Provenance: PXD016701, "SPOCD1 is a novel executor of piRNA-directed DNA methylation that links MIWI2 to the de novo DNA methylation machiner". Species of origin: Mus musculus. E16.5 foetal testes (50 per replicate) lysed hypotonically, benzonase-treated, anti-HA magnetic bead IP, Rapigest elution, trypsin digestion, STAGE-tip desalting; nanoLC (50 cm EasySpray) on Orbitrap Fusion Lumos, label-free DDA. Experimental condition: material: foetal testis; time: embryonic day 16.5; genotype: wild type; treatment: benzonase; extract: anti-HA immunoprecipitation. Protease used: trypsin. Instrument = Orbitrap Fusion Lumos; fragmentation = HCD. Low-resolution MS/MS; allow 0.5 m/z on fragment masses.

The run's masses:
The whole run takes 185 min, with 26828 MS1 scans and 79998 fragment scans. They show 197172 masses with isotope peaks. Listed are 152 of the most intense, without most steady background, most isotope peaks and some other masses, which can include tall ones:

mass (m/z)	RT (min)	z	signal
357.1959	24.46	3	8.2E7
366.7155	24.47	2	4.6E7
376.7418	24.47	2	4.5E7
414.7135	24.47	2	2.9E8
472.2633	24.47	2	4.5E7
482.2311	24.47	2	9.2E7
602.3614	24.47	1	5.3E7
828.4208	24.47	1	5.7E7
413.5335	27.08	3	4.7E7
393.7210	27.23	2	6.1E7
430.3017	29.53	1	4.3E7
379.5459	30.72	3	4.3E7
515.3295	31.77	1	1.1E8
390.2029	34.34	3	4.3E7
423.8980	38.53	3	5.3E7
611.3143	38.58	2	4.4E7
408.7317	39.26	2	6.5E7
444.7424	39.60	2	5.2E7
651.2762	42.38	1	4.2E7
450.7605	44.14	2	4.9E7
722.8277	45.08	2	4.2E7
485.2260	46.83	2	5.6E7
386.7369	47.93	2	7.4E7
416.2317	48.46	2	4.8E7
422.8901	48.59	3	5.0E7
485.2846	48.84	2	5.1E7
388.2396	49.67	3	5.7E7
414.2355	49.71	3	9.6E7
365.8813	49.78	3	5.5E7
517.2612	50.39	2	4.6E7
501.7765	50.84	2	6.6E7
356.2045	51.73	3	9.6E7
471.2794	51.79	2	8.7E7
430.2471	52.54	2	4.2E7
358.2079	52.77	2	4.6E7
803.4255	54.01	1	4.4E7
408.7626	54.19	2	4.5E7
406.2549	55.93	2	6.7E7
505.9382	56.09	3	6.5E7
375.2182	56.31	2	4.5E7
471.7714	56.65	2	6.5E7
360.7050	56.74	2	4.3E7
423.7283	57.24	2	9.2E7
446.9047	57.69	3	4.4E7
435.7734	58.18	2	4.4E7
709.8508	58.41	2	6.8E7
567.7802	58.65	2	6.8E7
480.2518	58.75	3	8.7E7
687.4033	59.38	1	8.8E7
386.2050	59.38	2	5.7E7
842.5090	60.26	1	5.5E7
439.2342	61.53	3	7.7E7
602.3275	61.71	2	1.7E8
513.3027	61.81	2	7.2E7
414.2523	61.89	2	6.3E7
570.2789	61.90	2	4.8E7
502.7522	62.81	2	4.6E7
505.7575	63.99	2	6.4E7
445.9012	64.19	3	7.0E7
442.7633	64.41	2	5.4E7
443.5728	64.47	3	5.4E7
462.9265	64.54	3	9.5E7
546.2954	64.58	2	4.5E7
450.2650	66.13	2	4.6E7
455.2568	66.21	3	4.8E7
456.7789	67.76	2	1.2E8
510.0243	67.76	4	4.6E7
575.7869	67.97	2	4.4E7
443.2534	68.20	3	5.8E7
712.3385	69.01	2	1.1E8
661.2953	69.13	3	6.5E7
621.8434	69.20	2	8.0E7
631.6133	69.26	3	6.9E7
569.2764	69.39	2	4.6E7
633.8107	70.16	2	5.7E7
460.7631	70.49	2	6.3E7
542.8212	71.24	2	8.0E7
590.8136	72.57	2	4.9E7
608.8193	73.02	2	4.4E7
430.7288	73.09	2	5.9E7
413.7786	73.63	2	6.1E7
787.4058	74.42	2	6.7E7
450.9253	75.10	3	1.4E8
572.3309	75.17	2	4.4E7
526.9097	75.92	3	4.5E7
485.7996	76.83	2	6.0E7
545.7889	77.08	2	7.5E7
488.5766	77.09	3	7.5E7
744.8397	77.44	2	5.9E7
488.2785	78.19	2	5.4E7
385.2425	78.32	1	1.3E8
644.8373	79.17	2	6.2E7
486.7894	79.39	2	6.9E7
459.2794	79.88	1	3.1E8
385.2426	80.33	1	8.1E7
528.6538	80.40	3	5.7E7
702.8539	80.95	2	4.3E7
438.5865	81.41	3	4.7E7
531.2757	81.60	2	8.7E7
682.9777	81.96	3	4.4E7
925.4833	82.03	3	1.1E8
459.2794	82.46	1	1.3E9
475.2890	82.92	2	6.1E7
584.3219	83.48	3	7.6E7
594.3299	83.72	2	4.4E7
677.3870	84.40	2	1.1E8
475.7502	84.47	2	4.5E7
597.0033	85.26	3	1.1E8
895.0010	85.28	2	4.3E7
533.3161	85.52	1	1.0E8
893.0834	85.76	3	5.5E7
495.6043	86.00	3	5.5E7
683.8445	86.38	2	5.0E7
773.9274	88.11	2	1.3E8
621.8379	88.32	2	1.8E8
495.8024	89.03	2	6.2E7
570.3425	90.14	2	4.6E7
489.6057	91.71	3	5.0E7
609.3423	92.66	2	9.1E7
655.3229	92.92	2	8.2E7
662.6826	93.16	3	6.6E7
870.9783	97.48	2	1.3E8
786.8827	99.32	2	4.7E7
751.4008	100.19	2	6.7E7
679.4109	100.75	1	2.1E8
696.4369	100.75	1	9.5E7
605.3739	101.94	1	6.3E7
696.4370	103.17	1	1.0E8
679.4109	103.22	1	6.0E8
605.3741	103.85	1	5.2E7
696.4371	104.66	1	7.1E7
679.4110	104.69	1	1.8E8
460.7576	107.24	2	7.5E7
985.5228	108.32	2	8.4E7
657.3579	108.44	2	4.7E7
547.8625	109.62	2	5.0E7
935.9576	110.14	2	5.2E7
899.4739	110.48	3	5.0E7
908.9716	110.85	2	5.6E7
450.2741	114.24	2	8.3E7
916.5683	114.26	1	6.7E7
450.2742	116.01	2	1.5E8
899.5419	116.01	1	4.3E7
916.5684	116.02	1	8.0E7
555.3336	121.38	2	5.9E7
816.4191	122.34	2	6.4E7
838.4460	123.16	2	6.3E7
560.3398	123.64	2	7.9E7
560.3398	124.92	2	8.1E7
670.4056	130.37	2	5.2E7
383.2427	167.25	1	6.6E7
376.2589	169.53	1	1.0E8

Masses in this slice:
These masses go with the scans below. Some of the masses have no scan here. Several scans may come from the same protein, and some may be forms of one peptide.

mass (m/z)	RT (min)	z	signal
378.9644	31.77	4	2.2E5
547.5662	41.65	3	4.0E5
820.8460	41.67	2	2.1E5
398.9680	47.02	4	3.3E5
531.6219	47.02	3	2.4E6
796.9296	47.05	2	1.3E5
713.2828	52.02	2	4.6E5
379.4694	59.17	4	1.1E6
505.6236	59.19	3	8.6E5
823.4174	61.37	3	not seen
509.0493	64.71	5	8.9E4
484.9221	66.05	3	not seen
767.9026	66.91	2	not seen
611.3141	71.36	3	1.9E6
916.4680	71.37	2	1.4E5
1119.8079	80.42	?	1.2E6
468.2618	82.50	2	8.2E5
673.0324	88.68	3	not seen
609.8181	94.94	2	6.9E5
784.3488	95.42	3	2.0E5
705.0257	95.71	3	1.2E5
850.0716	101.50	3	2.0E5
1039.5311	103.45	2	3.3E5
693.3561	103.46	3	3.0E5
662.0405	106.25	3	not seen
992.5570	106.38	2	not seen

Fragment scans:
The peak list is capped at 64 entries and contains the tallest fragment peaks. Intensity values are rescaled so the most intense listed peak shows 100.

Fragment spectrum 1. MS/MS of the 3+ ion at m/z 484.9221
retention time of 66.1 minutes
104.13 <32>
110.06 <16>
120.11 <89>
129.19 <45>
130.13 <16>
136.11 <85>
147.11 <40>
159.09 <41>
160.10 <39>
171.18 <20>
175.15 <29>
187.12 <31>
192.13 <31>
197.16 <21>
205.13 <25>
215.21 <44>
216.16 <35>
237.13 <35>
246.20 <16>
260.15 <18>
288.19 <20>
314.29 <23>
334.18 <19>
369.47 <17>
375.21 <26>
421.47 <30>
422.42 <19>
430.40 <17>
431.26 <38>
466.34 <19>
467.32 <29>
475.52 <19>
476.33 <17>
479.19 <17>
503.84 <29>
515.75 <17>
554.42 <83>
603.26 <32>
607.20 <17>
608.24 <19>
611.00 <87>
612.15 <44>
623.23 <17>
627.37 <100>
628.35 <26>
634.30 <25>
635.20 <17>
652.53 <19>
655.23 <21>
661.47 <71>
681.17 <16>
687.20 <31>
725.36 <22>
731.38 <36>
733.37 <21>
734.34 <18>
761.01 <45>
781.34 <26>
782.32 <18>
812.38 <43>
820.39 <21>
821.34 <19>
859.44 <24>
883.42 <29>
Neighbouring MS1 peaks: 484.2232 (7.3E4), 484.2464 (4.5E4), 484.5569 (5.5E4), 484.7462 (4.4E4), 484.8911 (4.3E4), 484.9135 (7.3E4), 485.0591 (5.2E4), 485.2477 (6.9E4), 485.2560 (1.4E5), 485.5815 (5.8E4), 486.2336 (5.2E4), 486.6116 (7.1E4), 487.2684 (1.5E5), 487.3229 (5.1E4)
Labelled peaks:
175.15	y1
375.21	y3
603.26	y5
731.38	y6
859.44	y7
430.40	y7(2+)
503.84	y8(2+)
554.42	y9(2+)
611.00	y10(2+)
661.47	y11(2+)
205.13	a2
479.19	precursor-18(3+)
104.13	imm. M
120.11	imm. F
Match: MTLTFQKEVAER
How sure: 99%
Competing matches: none found
Protein: Dimethyladenosine transferase 1, mitochondrial (Tfb1m, Q8JZM0)

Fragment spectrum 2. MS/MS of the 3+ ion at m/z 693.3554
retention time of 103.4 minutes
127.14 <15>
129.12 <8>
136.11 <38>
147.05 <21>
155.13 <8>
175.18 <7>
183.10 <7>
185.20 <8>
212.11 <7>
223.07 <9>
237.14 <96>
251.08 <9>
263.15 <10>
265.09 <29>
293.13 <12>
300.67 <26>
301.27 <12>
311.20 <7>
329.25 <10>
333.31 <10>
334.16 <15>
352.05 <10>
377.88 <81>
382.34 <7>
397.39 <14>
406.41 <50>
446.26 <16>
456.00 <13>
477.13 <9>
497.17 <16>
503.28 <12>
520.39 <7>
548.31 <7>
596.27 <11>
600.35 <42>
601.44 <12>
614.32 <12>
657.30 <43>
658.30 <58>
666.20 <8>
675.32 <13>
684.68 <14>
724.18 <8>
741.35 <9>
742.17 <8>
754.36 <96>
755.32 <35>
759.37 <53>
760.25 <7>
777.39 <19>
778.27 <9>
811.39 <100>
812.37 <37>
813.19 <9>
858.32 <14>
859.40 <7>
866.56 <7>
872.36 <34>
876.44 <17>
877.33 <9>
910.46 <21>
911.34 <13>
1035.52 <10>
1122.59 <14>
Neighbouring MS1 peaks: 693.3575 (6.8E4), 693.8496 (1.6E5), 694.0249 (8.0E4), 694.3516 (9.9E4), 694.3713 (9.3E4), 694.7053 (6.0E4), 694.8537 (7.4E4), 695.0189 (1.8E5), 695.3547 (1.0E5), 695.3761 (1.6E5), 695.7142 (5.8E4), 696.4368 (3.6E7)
Labelled peaks:
175.18	y1
446.26	y4
503.28	y5
600.35	y6
300.67	y6(2+)
657.30	y7
754.36	y8
377.88	y8(2+)
811.39	y9
406.41	y9(2+)
910.46	y10
456.00	y10(2+)
129.12	b2
614.32	b7
777.39	b8
876.44	b9
866.56	y17-18(2+)
311.20	b4-18
497.17	b6-18
596.27	b7-18
759.37	b8-18
858.32	b9-18
329.25	b4 or y7(2+)
136.11	imm. Y
601.44	y6+i
755.32	y8+i
760.25	b8-18+i
778.27	b8+i
812.37	y9+i
859.40	b9-18+i
877.33	b9+i
911.34	y10+i
Match: AGSLADVYVYEVGPGPGGITR
How sure: 99%
Competing matches: none found
Protein: Dimethyladenosine transferase 1, mitochondrial (Tfb1m, Q8JZM0)

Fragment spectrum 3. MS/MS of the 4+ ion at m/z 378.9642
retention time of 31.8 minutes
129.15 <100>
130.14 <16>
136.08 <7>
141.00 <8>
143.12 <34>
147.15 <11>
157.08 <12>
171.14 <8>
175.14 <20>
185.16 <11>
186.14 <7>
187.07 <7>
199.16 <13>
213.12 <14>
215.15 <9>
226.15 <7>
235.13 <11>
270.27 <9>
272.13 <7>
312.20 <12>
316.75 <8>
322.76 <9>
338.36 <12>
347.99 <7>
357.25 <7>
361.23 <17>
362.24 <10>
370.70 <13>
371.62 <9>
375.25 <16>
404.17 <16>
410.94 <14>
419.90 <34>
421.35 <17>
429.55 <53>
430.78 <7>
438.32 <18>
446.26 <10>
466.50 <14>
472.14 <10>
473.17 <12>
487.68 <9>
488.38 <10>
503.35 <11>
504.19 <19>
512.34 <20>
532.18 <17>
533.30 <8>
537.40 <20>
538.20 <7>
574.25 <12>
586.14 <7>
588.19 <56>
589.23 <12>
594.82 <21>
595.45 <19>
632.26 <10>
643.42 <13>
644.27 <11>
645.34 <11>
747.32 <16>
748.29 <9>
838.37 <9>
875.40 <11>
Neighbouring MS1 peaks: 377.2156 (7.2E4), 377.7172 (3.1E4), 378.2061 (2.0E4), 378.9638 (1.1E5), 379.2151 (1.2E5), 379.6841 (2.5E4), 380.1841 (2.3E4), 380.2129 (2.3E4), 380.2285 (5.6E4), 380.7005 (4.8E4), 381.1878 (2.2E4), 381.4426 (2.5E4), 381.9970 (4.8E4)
Labelled peaks:
175.14	y1
375.25	y3
504.19	y4
632.26	y5
747.32	y6
875.40	y7
438.32	y7(2+)
487.68	y8(2+)
537.40	y9(2+)
594.82	y10(2+)
643.42	y11(2+)
429.55	y11(3+)
472.14	y12(3+)
270.27	b5(2+)
157.08	y1-18
357.25	y3-18
748.29	y6+i
Match: VKPDVVKDKEAER
How sure: 99%
Competing matches: none found
Protein: RRP15-like protein (Rrp15, Q9CYX7)

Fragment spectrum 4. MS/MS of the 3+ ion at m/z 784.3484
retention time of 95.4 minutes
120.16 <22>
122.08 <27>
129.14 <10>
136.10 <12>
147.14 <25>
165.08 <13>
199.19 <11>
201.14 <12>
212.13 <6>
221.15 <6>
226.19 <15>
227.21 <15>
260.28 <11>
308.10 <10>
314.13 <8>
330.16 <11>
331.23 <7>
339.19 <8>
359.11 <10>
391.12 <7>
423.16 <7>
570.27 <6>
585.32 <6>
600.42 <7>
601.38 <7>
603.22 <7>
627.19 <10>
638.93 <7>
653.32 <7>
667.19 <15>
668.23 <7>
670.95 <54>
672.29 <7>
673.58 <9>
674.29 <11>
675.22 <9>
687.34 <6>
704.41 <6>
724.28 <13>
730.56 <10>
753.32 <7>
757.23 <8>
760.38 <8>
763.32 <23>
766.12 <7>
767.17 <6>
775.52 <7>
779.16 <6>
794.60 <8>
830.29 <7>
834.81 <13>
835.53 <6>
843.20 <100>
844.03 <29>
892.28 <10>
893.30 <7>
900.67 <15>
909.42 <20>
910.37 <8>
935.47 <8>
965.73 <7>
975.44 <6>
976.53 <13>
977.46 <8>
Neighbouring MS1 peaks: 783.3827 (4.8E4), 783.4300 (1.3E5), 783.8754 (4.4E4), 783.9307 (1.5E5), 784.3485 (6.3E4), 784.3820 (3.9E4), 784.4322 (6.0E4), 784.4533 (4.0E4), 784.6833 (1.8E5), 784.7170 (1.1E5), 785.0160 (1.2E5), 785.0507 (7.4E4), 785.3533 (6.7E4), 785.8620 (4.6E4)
Labelled peaks:
147.14	y1
260.28	y2
935.47	y7
600.42	y9(2+)
730.56	y11(2+)
794.60	y12(2+)
843.20	y13(2+)
900.67	y14(2+)
308.10	b2
423.16	b3
667.19	b5
892.28	b7
627.19	b10(2+)
129.14	y1-18
674.29	y5 or y10(2+)
120.16	imm. F
136.10	imm. Y
668.23	b5+i
893.30	b7+i
Match: M(+15.99)C(+57.02)DEDPQLFTYNFREELK
How sure: 99%
Competing matches: none found
Protein: Dimethyladenosine transferase 1, mitochondrial (Tfb1m, Q8JZM0)

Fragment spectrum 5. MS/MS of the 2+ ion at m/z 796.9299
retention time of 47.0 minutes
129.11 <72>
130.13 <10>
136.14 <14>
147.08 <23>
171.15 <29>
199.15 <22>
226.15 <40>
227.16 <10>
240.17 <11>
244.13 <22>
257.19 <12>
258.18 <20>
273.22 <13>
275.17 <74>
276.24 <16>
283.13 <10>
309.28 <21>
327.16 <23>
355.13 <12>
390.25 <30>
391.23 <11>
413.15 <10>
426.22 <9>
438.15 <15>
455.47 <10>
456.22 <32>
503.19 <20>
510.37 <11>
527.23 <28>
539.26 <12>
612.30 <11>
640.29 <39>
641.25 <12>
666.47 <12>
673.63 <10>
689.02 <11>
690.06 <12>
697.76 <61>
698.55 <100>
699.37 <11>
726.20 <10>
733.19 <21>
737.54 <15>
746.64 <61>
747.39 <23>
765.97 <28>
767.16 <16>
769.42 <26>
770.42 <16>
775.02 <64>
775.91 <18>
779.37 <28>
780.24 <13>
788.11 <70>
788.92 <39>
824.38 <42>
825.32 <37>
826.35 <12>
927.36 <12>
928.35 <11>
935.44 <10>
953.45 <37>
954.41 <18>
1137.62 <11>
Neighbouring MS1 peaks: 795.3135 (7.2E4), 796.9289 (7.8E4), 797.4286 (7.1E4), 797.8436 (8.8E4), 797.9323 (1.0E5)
Labelled peaks:
147.08	y1
275.17	y2
390.25	y3
503.19	y4
666.47	y5
824.38	y7
953.45	y8
1137.62	y10
697.76	y12(2+)
746.64	y13(2+)
199.15	b2
327.16	b3
456.22	b4
527.23	b5
640.29	b6
769.42	b7
927.36	b9
129.11	y1-18
257.19	y2-18
258.18	y2-17
935.44	y8-18
438.15	b4-18
171.15	a2
612.30	a6
788.11	precursor-18(2+)
136.14	imm. Y
391.23	y3+i
641.25	b6+i
770.42	b7+i
954.41	y8+i
Match: TPKEAIEGTYIDKK
How sure: 99%
Competing matches: none found
Protein: Small ribosomal subunit protein uS17 (Rps11, P62281)

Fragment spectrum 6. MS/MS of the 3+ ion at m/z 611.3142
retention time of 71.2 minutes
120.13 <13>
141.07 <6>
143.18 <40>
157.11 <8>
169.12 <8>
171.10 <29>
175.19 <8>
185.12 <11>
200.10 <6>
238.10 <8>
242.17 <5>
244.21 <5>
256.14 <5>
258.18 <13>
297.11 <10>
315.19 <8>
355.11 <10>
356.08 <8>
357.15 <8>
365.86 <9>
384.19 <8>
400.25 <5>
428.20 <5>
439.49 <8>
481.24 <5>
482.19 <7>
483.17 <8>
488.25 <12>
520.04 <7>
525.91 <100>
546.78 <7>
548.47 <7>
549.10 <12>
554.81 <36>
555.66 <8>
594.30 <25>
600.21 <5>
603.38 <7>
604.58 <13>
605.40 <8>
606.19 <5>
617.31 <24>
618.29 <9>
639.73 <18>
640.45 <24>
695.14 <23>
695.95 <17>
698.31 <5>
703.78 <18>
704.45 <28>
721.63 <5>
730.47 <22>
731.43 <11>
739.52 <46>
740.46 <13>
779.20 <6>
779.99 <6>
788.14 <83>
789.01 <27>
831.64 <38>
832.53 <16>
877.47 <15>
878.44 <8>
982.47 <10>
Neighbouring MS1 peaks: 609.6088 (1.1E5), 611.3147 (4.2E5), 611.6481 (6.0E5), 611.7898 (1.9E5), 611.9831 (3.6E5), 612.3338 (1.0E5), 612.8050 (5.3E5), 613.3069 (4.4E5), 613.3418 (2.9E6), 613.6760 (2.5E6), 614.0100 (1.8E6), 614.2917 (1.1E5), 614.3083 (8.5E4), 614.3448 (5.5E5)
Labelled peaks:
175.19	y1
488.25	y4
617.31	y5
365.86	y6(2+)
877.47	y7
546.78	y9(2+)
604.58	y10(2+)
639.73	y11(2+)
703.78	y12(2+)
739.52	y13(2+)
788.14	y14(2+)
525.91	y14(3+)
831.64	y15(2+)
554.81	y15(3+)
171.10	b2
258.18	b3
355.11	b4
157.11	y1-18
143.18	a2
120.13	imm. F
618.29	y5+i
878.44	y7+i
Match: GLSPAQADSQFLENAKR
How sure: 99%
Competing matches: none found
Protein: Band 4.1-like protein 2 (Epb41l2, O70318)

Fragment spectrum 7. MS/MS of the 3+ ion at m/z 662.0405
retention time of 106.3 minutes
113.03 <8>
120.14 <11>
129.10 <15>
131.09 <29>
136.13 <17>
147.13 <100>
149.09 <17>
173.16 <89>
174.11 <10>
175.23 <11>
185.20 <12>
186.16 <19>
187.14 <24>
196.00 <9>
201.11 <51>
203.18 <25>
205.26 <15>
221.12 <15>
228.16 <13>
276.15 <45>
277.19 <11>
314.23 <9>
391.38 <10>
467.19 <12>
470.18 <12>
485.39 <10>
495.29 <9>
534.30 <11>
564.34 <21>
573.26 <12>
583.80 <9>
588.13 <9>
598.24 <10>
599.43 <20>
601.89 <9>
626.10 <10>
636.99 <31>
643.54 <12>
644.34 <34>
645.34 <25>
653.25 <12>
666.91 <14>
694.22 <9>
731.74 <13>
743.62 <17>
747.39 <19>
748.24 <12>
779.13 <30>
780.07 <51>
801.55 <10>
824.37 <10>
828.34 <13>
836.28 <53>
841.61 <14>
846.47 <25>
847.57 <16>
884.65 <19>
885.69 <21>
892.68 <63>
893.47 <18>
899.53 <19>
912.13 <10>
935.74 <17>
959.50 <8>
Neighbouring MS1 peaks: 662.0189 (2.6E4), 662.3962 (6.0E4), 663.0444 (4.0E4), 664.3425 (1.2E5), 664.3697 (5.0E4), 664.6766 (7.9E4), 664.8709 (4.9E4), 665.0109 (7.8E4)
Labelled peaks:
175.23	y1
276.15	y2
391.38	y3
747.39	y6
846.47	y7
959.50	y8
636.99	y11(2+)
743.62	y13(2+)
779.13	y14(2+)
836.28	y15(2+)
892.68	y16(2+)
201.11	b2
314.23	b3
173.16	a2
847.57	y7+i
Match: SILNANVAELLVVEKDTR
How sure: 99%
Competing matches: none found
Protein: Dimethyladenosine transferase 1, mitochondrial (Tfb1m, Q8JZM0)

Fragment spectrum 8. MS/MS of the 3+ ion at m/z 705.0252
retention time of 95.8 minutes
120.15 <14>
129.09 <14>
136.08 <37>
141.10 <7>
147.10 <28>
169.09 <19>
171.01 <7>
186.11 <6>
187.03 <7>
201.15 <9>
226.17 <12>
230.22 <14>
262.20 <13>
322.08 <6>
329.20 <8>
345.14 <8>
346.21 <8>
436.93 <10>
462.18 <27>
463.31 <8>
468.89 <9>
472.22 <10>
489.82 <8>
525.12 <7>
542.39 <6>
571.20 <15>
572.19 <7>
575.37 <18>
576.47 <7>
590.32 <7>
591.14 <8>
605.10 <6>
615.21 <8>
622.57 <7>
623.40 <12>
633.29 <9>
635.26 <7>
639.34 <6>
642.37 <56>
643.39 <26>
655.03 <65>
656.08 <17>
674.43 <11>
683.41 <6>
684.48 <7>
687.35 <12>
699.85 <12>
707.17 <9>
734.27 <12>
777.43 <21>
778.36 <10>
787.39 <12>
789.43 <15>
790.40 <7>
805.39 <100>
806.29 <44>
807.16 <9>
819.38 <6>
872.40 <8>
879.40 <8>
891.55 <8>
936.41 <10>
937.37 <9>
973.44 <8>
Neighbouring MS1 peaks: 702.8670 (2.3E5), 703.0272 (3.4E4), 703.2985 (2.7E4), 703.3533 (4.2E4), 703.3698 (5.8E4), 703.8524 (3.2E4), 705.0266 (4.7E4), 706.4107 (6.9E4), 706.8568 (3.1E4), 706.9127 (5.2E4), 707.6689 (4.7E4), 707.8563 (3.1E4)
Labelled peaks:
147.10	y1
262.20	y2
462.18	y4
575.37	y5
674.43	y6
789.43	y7
936.41	y8
468.89	y8(2+)
542.39	y9(2+)
655.03	y12(2+)
879.40	y16(2+)
472.22	b4
642.37	b6
805.39	b7
973.44	b9
787.39	b7-18
329.20	a3
777.43	a7
129.09	y1-18 or b2(2+)
571.20	b5 or y10(2+)
120.15	imm. F
136.08	imm. Y
463.31	y4+i
576.47	y5+i
643.39	b6+i
790.40	y7+i
806.29	b7+i
Match: VRTDVAYPAGFM(+15.99)DVISIDK
How sure: 99%
Competing matches: none found
Protein: a variant or close relative of Small ribosomal subunit protein eS4 (Rps4x, P62702)

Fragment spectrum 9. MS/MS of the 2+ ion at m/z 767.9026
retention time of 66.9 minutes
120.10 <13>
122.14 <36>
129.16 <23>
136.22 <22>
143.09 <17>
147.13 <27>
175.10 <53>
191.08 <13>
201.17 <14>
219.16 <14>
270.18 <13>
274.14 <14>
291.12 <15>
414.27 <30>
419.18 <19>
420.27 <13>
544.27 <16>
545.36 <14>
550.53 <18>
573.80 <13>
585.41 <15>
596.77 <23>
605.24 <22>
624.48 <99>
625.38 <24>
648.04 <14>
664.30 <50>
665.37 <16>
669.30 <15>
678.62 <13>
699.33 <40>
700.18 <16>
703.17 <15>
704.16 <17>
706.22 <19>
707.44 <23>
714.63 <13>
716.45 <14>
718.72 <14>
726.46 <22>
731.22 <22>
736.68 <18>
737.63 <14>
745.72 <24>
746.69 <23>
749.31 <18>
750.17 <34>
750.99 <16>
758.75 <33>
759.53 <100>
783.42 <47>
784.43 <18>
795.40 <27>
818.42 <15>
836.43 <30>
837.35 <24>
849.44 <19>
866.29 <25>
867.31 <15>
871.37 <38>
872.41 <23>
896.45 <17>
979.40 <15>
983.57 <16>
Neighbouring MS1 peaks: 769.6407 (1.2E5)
Labelled peaks:
175.10	y1
274.14	y2
664.30	y5
836.43	y7
699.33	b6
871.37	b8
818.42	y7-18
758.75	precursor-18(2+)
665.37	y5+i
700.18	b6+i
872.41	b8+i
Match: NTLRVDGDNIYVR
How sure: 90%
Competing matches: none found
Protein: Band 4.1-like protein 2 (Epb41l2, O70318)

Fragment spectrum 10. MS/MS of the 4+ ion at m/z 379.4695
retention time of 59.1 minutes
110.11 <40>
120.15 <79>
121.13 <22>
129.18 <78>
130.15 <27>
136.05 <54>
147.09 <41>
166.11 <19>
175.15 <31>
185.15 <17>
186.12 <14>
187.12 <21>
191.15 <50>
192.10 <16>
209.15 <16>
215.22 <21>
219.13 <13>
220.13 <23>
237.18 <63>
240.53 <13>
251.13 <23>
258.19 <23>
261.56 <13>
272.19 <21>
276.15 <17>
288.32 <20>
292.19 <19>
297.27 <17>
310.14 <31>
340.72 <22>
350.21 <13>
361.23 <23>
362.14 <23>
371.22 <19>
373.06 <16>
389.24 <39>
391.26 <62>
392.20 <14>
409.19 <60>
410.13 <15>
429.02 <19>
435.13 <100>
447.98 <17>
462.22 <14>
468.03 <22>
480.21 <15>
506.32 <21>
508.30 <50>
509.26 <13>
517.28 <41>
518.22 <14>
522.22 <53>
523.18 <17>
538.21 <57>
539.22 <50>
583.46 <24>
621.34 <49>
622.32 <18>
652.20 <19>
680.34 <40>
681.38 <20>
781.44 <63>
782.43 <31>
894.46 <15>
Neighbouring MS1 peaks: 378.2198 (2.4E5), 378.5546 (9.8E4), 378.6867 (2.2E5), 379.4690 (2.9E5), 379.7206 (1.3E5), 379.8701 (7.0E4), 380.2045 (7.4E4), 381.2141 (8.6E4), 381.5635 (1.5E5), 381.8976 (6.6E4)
Labelled peaks:
147.09	y1
276.15	y2
389.24	y3
517.28	y4
680.34	y5
340.72	y5(2+)
781.44	y6
391.26	y6(2+)
894.46	y7
447.98	y7(2+)
583.46	y10(2+)
435.13	y11(3+)
350.21	b3
522.22	b5
621.34	b6
129.18	y1-18
371.22	y3-18
185.15	a2
110.11	imm. H
136.05	imm. Y
518.22	y4+i
523.18	b5+i
622.32	b6+i
681.38	y5+i
782.43	y6+i
Match: IVHGDVLTYKIEK
How sure: 99%
Competing matches: none found
Protein: Dimethyladenosine transferase 1, mitochondrial (Tfb1m, Q8JZM0)

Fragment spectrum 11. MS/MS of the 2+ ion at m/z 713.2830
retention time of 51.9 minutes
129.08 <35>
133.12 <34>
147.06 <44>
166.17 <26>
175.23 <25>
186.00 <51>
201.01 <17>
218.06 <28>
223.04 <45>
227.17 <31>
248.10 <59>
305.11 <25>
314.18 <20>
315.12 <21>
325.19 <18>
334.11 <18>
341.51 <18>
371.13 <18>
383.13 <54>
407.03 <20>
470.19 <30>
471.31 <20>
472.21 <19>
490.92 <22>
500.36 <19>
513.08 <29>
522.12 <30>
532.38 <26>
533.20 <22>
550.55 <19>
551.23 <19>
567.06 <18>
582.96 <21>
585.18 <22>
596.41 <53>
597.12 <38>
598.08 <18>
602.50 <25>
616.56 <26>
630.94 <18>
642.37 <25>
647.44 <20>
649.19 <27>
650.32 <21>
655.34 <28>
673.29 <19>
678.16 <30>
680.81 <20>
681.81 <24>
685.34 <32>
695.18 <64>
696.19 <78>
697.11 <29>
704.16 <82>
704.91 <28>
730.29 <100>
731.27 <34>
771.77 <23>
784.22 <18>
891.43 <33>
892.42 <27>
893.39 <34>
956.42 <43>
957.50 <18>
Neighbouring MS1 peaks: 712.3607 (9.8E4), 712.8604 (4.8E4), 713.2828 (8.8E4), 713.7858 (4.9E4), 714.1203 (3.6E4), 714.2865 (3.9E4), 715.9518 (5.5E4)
Labelled peaks:
166.17	y1
223.04	y2
383.13	y3
470.19	y4
696.19	y6
186.00	b2
315.12	b3
730.29	b7
956.42	b9
704.16	precursor-18(2+)
697.11	y6+i
731.27	b7+i
957.50	b9+i
Match: GQEKDGDPESC(+57.02)GF
How sure: 99%
Competing matches: none found
Protein: Dimethyladenosine transferase 1, mitochondrial (Tfb1m, Q8JZM0)

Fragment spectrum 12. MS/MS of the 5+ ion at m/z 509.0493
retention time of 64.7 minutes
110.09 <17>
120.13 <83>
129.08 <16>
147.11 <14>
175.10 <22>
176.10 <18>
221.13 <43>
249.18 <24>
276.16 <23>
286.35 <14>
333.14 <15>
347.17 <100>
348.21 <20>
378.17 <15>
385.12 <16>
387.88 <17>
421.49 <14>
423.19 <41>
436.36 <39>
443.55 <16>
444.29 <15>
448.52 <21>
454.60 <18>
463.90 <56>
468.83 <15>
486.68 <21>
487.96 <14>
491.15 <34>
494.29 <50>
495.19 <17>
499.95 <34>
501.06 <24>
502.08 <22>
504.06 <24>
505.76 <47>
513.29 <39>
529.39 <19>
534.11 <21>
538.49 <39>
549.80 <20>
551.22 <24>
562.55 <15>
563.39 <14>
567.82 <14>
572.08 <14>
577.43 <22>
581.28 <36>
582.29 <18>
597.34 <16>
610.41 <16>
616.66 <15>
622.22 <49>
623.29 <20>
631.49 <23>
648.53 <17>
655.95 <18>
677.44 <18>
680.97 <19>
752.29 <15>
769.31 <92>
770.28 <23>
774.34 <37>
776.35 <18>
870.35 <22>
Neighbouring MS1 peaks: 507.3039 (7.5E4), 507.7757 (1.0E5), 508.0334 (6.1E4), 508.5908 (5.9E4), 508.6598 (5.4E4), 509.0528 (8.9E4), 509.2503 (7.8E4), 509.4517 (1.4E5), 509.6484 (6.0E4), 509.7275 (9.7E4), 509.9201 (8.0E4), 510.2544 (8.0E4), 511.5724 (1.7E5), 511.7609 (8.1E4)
Labelled peaks:
175.10	y1
276.16	y2
347.17	y3
494.29	y4
581.28	y5
752.29	y7
423.19	b3
463.90	b8(2+)
513.29	b9(2+)
631.49	b11(2+)
680.97	b12(2+)
505.76	precursor-18(5+)
110.09	imm. H
120.13	imm. F
495.19	y4+i
582.29	y5+i
Match: ERHPGSFDVVHVKDAN(+0.98)GNSFATR
How sure: 90%
Competing matches: none found
Protein: Small ribosomal subunit protein eS4 (Rps4x, P62702)

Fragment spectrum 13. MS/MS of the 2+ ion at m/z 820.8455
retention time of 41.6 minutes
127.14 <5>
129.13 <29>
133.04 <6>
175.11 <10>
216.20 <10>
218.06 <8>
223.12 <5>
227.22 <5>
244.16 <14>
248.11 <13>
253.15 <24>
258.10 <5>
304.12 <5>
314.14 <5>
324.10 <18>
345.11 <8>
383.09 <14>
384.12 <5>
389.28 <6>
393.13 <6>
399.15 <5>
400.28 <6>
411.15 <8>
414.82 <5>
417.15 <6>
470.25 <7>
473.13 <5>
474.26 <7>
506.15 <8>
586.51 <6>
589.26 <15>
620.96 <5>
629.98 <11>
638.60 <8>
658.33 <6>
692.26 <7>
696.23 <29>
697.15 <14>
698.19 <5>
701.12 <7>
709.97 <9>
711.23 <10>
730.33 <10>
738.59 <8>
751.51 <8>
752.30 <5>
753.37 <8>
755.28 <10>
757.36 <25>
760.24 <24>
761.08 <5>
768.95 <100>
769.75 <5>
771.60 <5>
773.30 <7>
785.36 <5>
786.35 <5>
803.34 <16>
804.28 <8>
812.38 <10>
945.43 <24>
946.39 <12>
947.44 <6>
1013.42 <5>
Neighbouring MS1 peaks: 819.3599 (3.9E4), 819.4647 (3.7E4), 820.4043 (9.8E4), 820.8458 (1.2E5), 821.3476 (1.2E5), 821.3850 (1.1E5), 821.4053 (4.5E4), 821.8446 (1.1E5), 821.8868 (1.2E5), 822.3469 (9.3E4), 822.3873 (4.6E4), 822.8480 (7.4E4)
Compared with scan 11, the neutral mass is about 215.12 Da heavier. Recurring here: scan 11's y2, y3, y4 and y6. Shifted by that mass: that scan's b7 to 945.43 (b9 here).
Labelled peaks:
223.12	y2
383.09	y3
470.25	y4
696.23	y6
216.20	b2
658.33	b6
773.30	b7
945.43	b9
629.98	b12(2+)
709.97	b13(2+)
738.59	b14(2+)
755.28	b7-18
697.15	y6+i
946.39	b9+i
Match: SKGQEKDGDPESC(+57.02)GF
How sure: 98%
Competing matches: none found
Protein: Dimethyladenosine transferase 1, mitochondrial (Tfb1m, Q8JZM0)

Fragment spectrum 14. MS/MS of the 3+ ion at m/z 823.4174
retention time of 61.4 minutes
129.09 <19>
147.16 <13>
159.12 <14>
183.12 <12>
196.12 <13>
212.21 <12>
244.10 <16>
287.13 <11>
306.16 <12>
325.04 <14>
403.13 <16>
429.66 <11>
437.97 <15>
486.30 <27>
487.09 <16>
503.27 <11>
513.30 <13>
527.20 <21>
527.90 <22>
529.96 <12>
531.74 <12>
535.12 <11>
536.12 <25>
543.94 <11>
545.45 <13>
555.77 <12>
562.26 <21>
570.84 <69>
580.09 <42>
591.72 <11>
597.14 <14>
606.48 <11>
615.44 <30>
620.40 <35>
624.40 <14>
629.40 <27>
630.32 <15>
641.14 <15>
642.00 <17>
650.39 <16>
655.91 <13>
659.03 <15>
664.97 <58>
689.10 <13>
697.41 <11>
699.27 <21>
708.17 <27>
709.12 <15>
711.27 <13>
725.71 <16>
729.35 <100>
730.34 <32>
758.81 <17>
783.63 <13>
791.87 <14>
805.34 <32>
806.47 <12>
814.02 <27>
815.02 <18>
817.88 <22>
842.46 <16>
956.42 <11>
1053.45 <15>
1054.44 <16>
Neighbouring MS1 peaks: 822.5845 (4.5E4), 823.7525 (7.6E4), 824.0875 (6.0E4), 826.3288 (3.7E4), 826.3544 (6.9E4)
Labelled peaks:
147.16	y1
244.10	y2
503.27	y5
729.35	y7
842.46	y8
956.42	y9
606.48	y12(2+)
306.16	b3
580.09	b12(2+)
629.40	b13(2+)
664.97	b14(2+)
814.02	b17(2+)
129.09	y1-18
486.30	y5-17
620.40	b13-18(2+)
570.84	y11(2+) or b12-18(2+)
655.91	y13(2+) or b14-18(2+)
699.27	y14(2+) or b15-18(2+)
805.34	b17-18(2+) or b17-17(2+)
1053.45	y10 or b11-18
730.34	y7+i
Match: APHKGPPGDDVSVASPNIPETGTPK
How sure: 99%
Competing matches: none found
Protein: HBS1-like protein (Hbs1l, Q69ZS7)

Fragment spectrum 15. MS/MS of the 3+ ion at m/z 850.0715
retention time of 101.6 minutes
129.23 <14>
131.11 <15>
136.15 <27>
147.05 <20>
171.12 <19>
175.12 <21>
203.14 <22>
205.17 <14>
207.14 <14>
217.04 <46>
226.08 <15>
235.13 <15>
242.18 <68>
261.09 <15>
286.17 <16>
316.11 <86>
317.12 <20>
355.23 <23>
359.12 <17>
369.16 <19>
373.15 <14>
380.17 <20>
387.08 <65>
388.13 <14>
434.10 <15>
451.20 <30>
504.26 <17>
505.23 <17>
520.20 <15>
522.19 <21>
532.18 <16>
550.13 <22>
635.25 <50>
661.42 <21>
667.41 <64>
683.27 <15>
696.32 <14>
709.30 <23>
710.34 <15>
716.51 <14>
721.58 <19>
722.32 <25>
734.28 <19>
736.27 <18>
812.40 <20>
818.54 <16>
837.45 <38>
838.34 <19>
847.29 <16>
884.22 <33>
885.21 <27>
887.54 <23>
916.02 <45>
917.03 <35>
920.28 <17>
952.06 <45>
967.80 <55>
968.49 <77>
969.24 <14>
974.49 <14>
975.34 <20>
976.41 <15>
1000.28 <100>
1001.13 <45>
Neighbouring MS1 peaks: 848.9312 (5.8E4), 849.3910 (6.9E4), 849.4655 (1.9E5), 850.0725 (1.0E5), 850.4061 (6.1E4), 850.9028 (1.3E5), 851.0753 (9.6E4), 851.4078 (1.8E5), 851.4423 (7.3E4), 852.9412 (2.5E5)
Labelled peaks:
175.12	y1
709.30	y6
355.23	y6(2+)
837.45	y7
683.27	y12(2+)
887.54	y15(2+)
916.02	y16(2+)
1000.28	y18(2+)
721.58	y19(3+)
217.04	b2
316.11	b3
387.08	b4
550.13	b5
920.28	b17(2+)
369.16	b4-18
532.18	b5-18
136.15	imm. Y
388.13	b4+i
838.34	y7+i
Match: TDVAYPAGFM(+15.99)DVISIDKSGENFR
How sure: 99%
Competing matches: none found
Protein: a variant or close relative of Small ribosomal subunit protein eS4 (Rps4x, P62702)

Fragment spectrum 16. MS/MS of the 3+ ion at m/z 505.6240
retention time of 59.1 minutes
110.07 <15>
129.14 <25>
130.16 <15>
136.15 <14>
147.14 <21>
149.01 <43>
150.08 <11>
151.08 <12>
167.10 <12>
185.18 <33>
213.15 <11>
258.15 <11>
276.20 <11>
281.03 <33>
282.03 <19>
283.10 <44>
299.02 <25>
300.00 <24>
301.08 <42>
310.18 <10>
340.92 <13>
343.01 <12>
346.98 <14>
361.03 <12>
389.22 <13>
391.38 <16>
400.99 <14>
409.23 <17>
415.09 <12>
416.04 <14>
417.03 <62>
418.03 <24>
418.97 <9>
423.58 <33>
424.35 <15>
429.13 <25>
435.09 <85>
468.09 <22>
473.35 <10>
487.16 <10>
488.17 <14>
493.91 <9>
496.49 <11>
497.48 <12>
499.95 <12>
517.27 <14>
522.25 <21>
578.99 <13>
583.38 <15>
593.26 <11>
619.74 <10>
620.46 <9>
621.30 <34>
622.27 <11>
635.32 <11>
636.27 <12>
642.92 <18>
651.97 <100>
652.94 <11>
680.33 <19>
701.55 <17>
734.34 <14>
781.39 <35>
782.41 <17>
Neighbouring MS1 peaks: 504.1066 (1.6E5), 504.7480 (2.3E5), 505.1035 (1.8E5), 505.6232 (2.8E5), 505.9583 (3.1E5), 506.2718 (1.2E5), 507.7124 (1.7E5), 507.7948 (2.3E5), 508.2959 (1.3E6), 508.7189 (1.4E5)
The same neutral mass as scan 10, at another charge and at about the same time. The peaks in common include scan 10's y2, y3, y4, y5, y6, y6(2+), y10(2+) and y11(3+).
Labelled peaks:
147.14	y1
276.20	y2
389.22	y3
517.27	y4
680.33	y5
781.39	y6
391.38	y6(2+)
497.48	y8(2+)
583.38	y10(2+)
651.97	y11(2+)
435.09	y11(3+)
701.55	y12(2+)
213.15	b2
522.25	b5
621.30	b6
734.34	b7
620.46	b11(2+)
258.15	y2-18
185.18	a2
110.07	imm. H
136.15	imm. Y
622.27	b6+i
782.41	y6+i
Match: IVHGDVLTYKIEK
How sure: 99%
Competing matches: none found
Protein: Dimethyladenosine transferase 1, mitochondrial (Tfb1m, Q8JZM0)

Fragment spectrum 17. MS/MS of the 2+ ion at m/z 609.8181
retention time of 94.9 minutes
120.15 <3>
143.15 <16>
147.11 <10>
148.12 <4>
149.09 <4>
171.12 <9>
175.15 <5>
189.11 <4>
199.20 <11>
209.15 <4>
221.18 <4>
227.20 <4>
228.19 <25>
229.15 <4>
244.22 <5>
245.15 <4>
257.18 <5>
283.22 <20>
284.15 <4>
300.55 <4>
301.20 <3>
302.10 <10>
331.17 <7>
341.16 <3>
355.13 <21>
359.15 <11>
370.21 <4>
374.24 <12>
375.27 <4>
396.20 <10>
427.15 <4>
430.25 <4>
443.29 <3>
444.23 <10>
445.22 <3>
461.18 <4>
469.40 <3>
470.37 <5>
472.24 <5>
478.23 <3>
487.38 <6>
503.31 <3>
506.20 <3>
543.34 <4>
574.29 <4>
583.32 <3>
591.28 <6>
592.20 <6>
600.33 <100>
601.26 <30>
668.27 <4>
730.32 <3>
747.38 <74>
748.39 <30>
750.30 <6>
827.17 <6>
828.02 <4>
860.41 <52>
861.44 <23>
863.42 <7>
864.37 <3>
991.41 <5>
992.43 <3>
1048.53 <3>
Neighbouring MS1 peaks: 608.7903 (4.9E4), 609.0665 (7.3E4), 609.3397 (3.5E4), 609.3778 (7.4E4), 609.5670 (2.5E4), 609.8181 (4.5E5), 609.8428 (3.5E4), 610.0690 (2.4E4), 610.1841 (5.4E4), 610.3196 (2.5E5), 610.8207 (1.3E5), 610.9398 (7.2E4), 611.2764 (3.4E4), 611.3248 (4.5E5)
Labelled peaks:
175.15	y1
374.24	y3
503.31	y4
600.33	y5
747.38	y6
860.41	y7
991.41	y8
1048.53	y9
171.12	b2
228.19	b3
359.15	b4
472.24	b5
583.32	y5-17
730.32	y6-17
341.16	b4-18
143.15	a2
331.17	a4
444.23	a5
120.15	imm. F
375.27	y3+i
601.26	y5+i
748.39	y6+i
861.44	y7+i
992.43	y8+i
Match: GLGMLFPEAQR
How sure: 99%
Competing matches: none found
Protein: Dimethyladenosine transferase 1, mitochondrial (Tfb1m, Q8JZM0)

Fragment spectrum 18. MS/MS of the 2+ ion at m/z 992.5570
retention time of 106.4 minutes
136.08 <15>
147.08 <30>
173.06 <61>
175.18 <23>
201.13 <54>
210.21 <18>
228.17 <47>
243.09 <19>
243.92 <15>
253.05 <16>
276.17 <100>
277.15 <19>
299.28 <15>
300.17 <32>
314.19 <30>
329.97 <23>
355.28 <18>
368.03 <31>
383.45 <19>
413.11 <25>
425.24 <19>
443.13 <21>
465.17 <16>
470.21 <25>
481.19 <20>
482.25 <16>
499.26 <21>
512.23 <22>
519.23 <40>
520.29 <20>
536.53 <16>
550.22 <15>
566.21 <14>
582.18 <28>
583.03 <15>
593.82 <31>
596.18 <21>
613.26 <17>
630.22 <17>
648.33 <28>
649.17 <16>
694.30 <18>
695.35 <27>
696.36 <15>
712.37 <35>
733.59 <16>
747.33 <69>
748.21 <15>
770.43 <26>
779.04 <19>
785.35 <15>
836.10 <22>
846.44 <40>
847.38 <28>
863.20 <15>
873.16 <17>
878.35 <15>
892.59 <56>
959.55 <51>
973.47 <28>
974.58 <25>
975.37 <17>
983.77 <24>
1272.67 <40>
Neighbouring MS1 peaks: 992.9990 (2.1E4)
The same neutral mass as scan 7, in a different charge state and at about the same time. Recurring here: scan 7's y1, y2, y6, y7, y8, y14(2+), y15(2+) and y16(2+).
Labelled peaks:
175.18	y1
276.17	y2
519.23	y4
648.33	y5
747.33	y6
846.44	y7
959.55	y8
1272.67	y11
779.04	y14(2+)
836.10	y15(2+)
892.59	y16(2+)
201.13	b2
314.19	b3
499.26	b5
613.26	b6
712.37	b7
481.19	b5-18
694.30	b7-18
695.35	b7-17
173.06	a2
983.77	precursor-18(2+)
696.36	b7-17+i
748.21	y6+i
847.38	y7+i
Match: SILNANVAELLVVEKDTR
How sure: 99%
Competing matches: none found
Protein: Dimethyladenosine transferase 1, mitochondrial (Tfb1m, Q8JZM0)

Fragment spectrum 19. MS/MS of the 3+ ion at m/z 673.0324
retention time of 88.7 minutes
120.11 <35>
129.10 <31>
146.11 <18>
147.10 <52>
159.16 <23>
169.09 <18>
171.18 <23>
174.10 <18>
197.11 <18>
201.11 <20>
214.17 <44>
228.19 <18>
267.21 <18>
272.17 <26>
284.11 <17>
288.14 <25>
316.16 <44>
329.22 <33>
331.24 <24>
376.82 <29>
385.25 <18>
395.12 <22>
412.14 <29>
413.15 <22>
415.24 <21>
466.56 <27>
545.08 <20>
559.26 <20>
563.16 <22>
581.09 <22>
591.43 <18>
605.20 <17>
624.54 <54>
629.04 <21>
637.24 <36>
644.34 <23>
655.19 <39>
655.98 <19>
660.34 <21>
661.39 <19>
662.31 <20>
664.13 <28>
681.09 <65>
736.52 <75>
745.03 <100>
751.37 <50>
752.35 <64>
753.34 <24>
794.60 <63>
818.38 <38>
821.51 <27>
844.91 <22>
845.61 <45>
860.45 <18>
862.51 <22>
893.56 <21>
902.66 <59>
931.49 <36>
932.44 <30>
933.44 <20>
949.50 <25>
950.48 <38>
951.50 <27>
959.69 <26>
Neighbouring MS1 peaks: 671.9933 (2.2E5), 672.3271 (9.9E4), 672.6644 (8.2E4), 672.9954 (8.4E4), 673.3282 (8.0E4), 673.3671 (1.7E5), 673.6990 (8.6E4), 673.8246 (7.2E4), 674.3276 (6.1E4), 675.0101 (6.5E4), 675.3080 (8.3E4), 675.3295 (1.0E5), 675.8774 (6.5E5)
Labelled peaks:
147.10	y1
331.24	y3
660.34	y6
845.61	y8
581.09	y11(2+)
624.54	y12(2+)
681.09	y13(2+)
745.03	y14(2+)
794.60	y15(2+)
844.91	y16(2+)
902.66	y17(2+)
959.69	y18(2+)
214.17	b2
329.22	b3
129.10	y1-18
197.11	b2-17
412.14	b4-18
Match: VNDTVQISLDSGKITDAIK
How sure: 99%
Competing matches: none found
Protein: a variant or close relative of Small ribosomal subunit protein eS4 (Rps4x, P62702)

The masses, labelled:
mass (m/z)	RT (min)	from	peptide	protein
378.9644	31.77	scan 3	VKPDVVKDKEAER	Rrp15
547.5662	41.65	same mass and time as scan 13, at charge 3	SKGQEKDGDPESC(+57.02)GF	Tfb1m
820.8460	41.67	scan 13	SKGQEKDGDPESC(+57.02)GF	Tfb1m
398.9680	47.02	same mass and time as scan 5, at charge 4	TPKEAIEGTYIDKK	Rps11
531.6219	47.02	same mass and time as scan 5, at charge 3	TPKEAIEGTYIDKK	Rps11
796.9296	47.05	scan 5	TPKEAIEGTYIDKK	Rps11
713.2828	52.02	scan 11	GQEKDGDPESC(+57.02)GF	Tfb1m
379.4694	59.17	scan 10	IVHGDVLTYKIEK	Tfb1m
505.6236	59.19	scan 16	IVHGDVLTYKIEK	Tfb1m
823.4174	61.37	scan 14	APHKGPPGDDVSVASPNIPETGTPK	Hbs1l
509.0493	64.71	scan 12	ERHPGSFDVVHVKDAN(+0.98)GNSFATR	Rps4x
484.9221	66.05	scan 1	MTLTFQKEVAER	Tfb1m
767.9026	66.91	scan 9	NTLRVDGDNIYVR	Epb41l2
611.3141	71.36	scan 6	GLSPAQADSQFLENAKR	Epb41l2
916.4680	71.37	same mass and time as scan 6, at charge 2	GLSPAQADSQFLENAKR	Epb41l2
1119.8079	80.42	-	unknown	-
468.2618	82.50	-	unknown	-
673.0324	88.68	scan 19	VNDTVQISLDSGKITDAIK	a variant or close relative of Rps4x
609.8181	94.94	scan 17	GLGMLFPEAQR	Tfb1m
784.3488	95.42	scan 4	M(+15.99)C(+57.02)DEDPQLFTYNFREELK	Tfb1m
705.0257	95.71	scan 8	VRTDVAYPAGFM(+15.99)DVISIDK	a variant or close relative of Rps4x
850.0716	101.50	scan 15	TDVAYPAGFM(+15.99)DVISIDKSGENFR	a variant or close relative of Rps4x
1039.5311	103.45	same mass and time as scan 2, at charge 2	AGSLADVYVYEVGPGPGGITR	Tfb1m
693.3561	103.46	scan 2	AGSLADVYVYEVGPGPGGITR	Tfb1m
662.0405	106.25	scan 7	SILNANVAELLVVEKDTR	Tfb1m
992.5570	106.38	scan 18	SILNANVAELLVVEKDTR	Tfb1m

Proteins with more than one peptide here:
- Scans 1, 2, 4, 7, 10, 11, 13, 16, 17 and 18: 8 peptides of Dimethyladenosine transferase 1, mitochondrial (Tfb1m, Q8JZM0). These scans cover residues 51-89, 107-119, 172-183, 263-273, 310-327 and 331-345 of its 345 residues.
- Scans 6 and 9: 2 peptides of Band 4.1-like protein 2 (Epb41l2, O70318). These scans cover residues 377-393 and 596-608 of its 988 residues.
- Scans 8, 12, 15 and 19: 4 peptides of Small ribosomal subunit protein eS4 (Rps4x, P62702) or of its close relatives.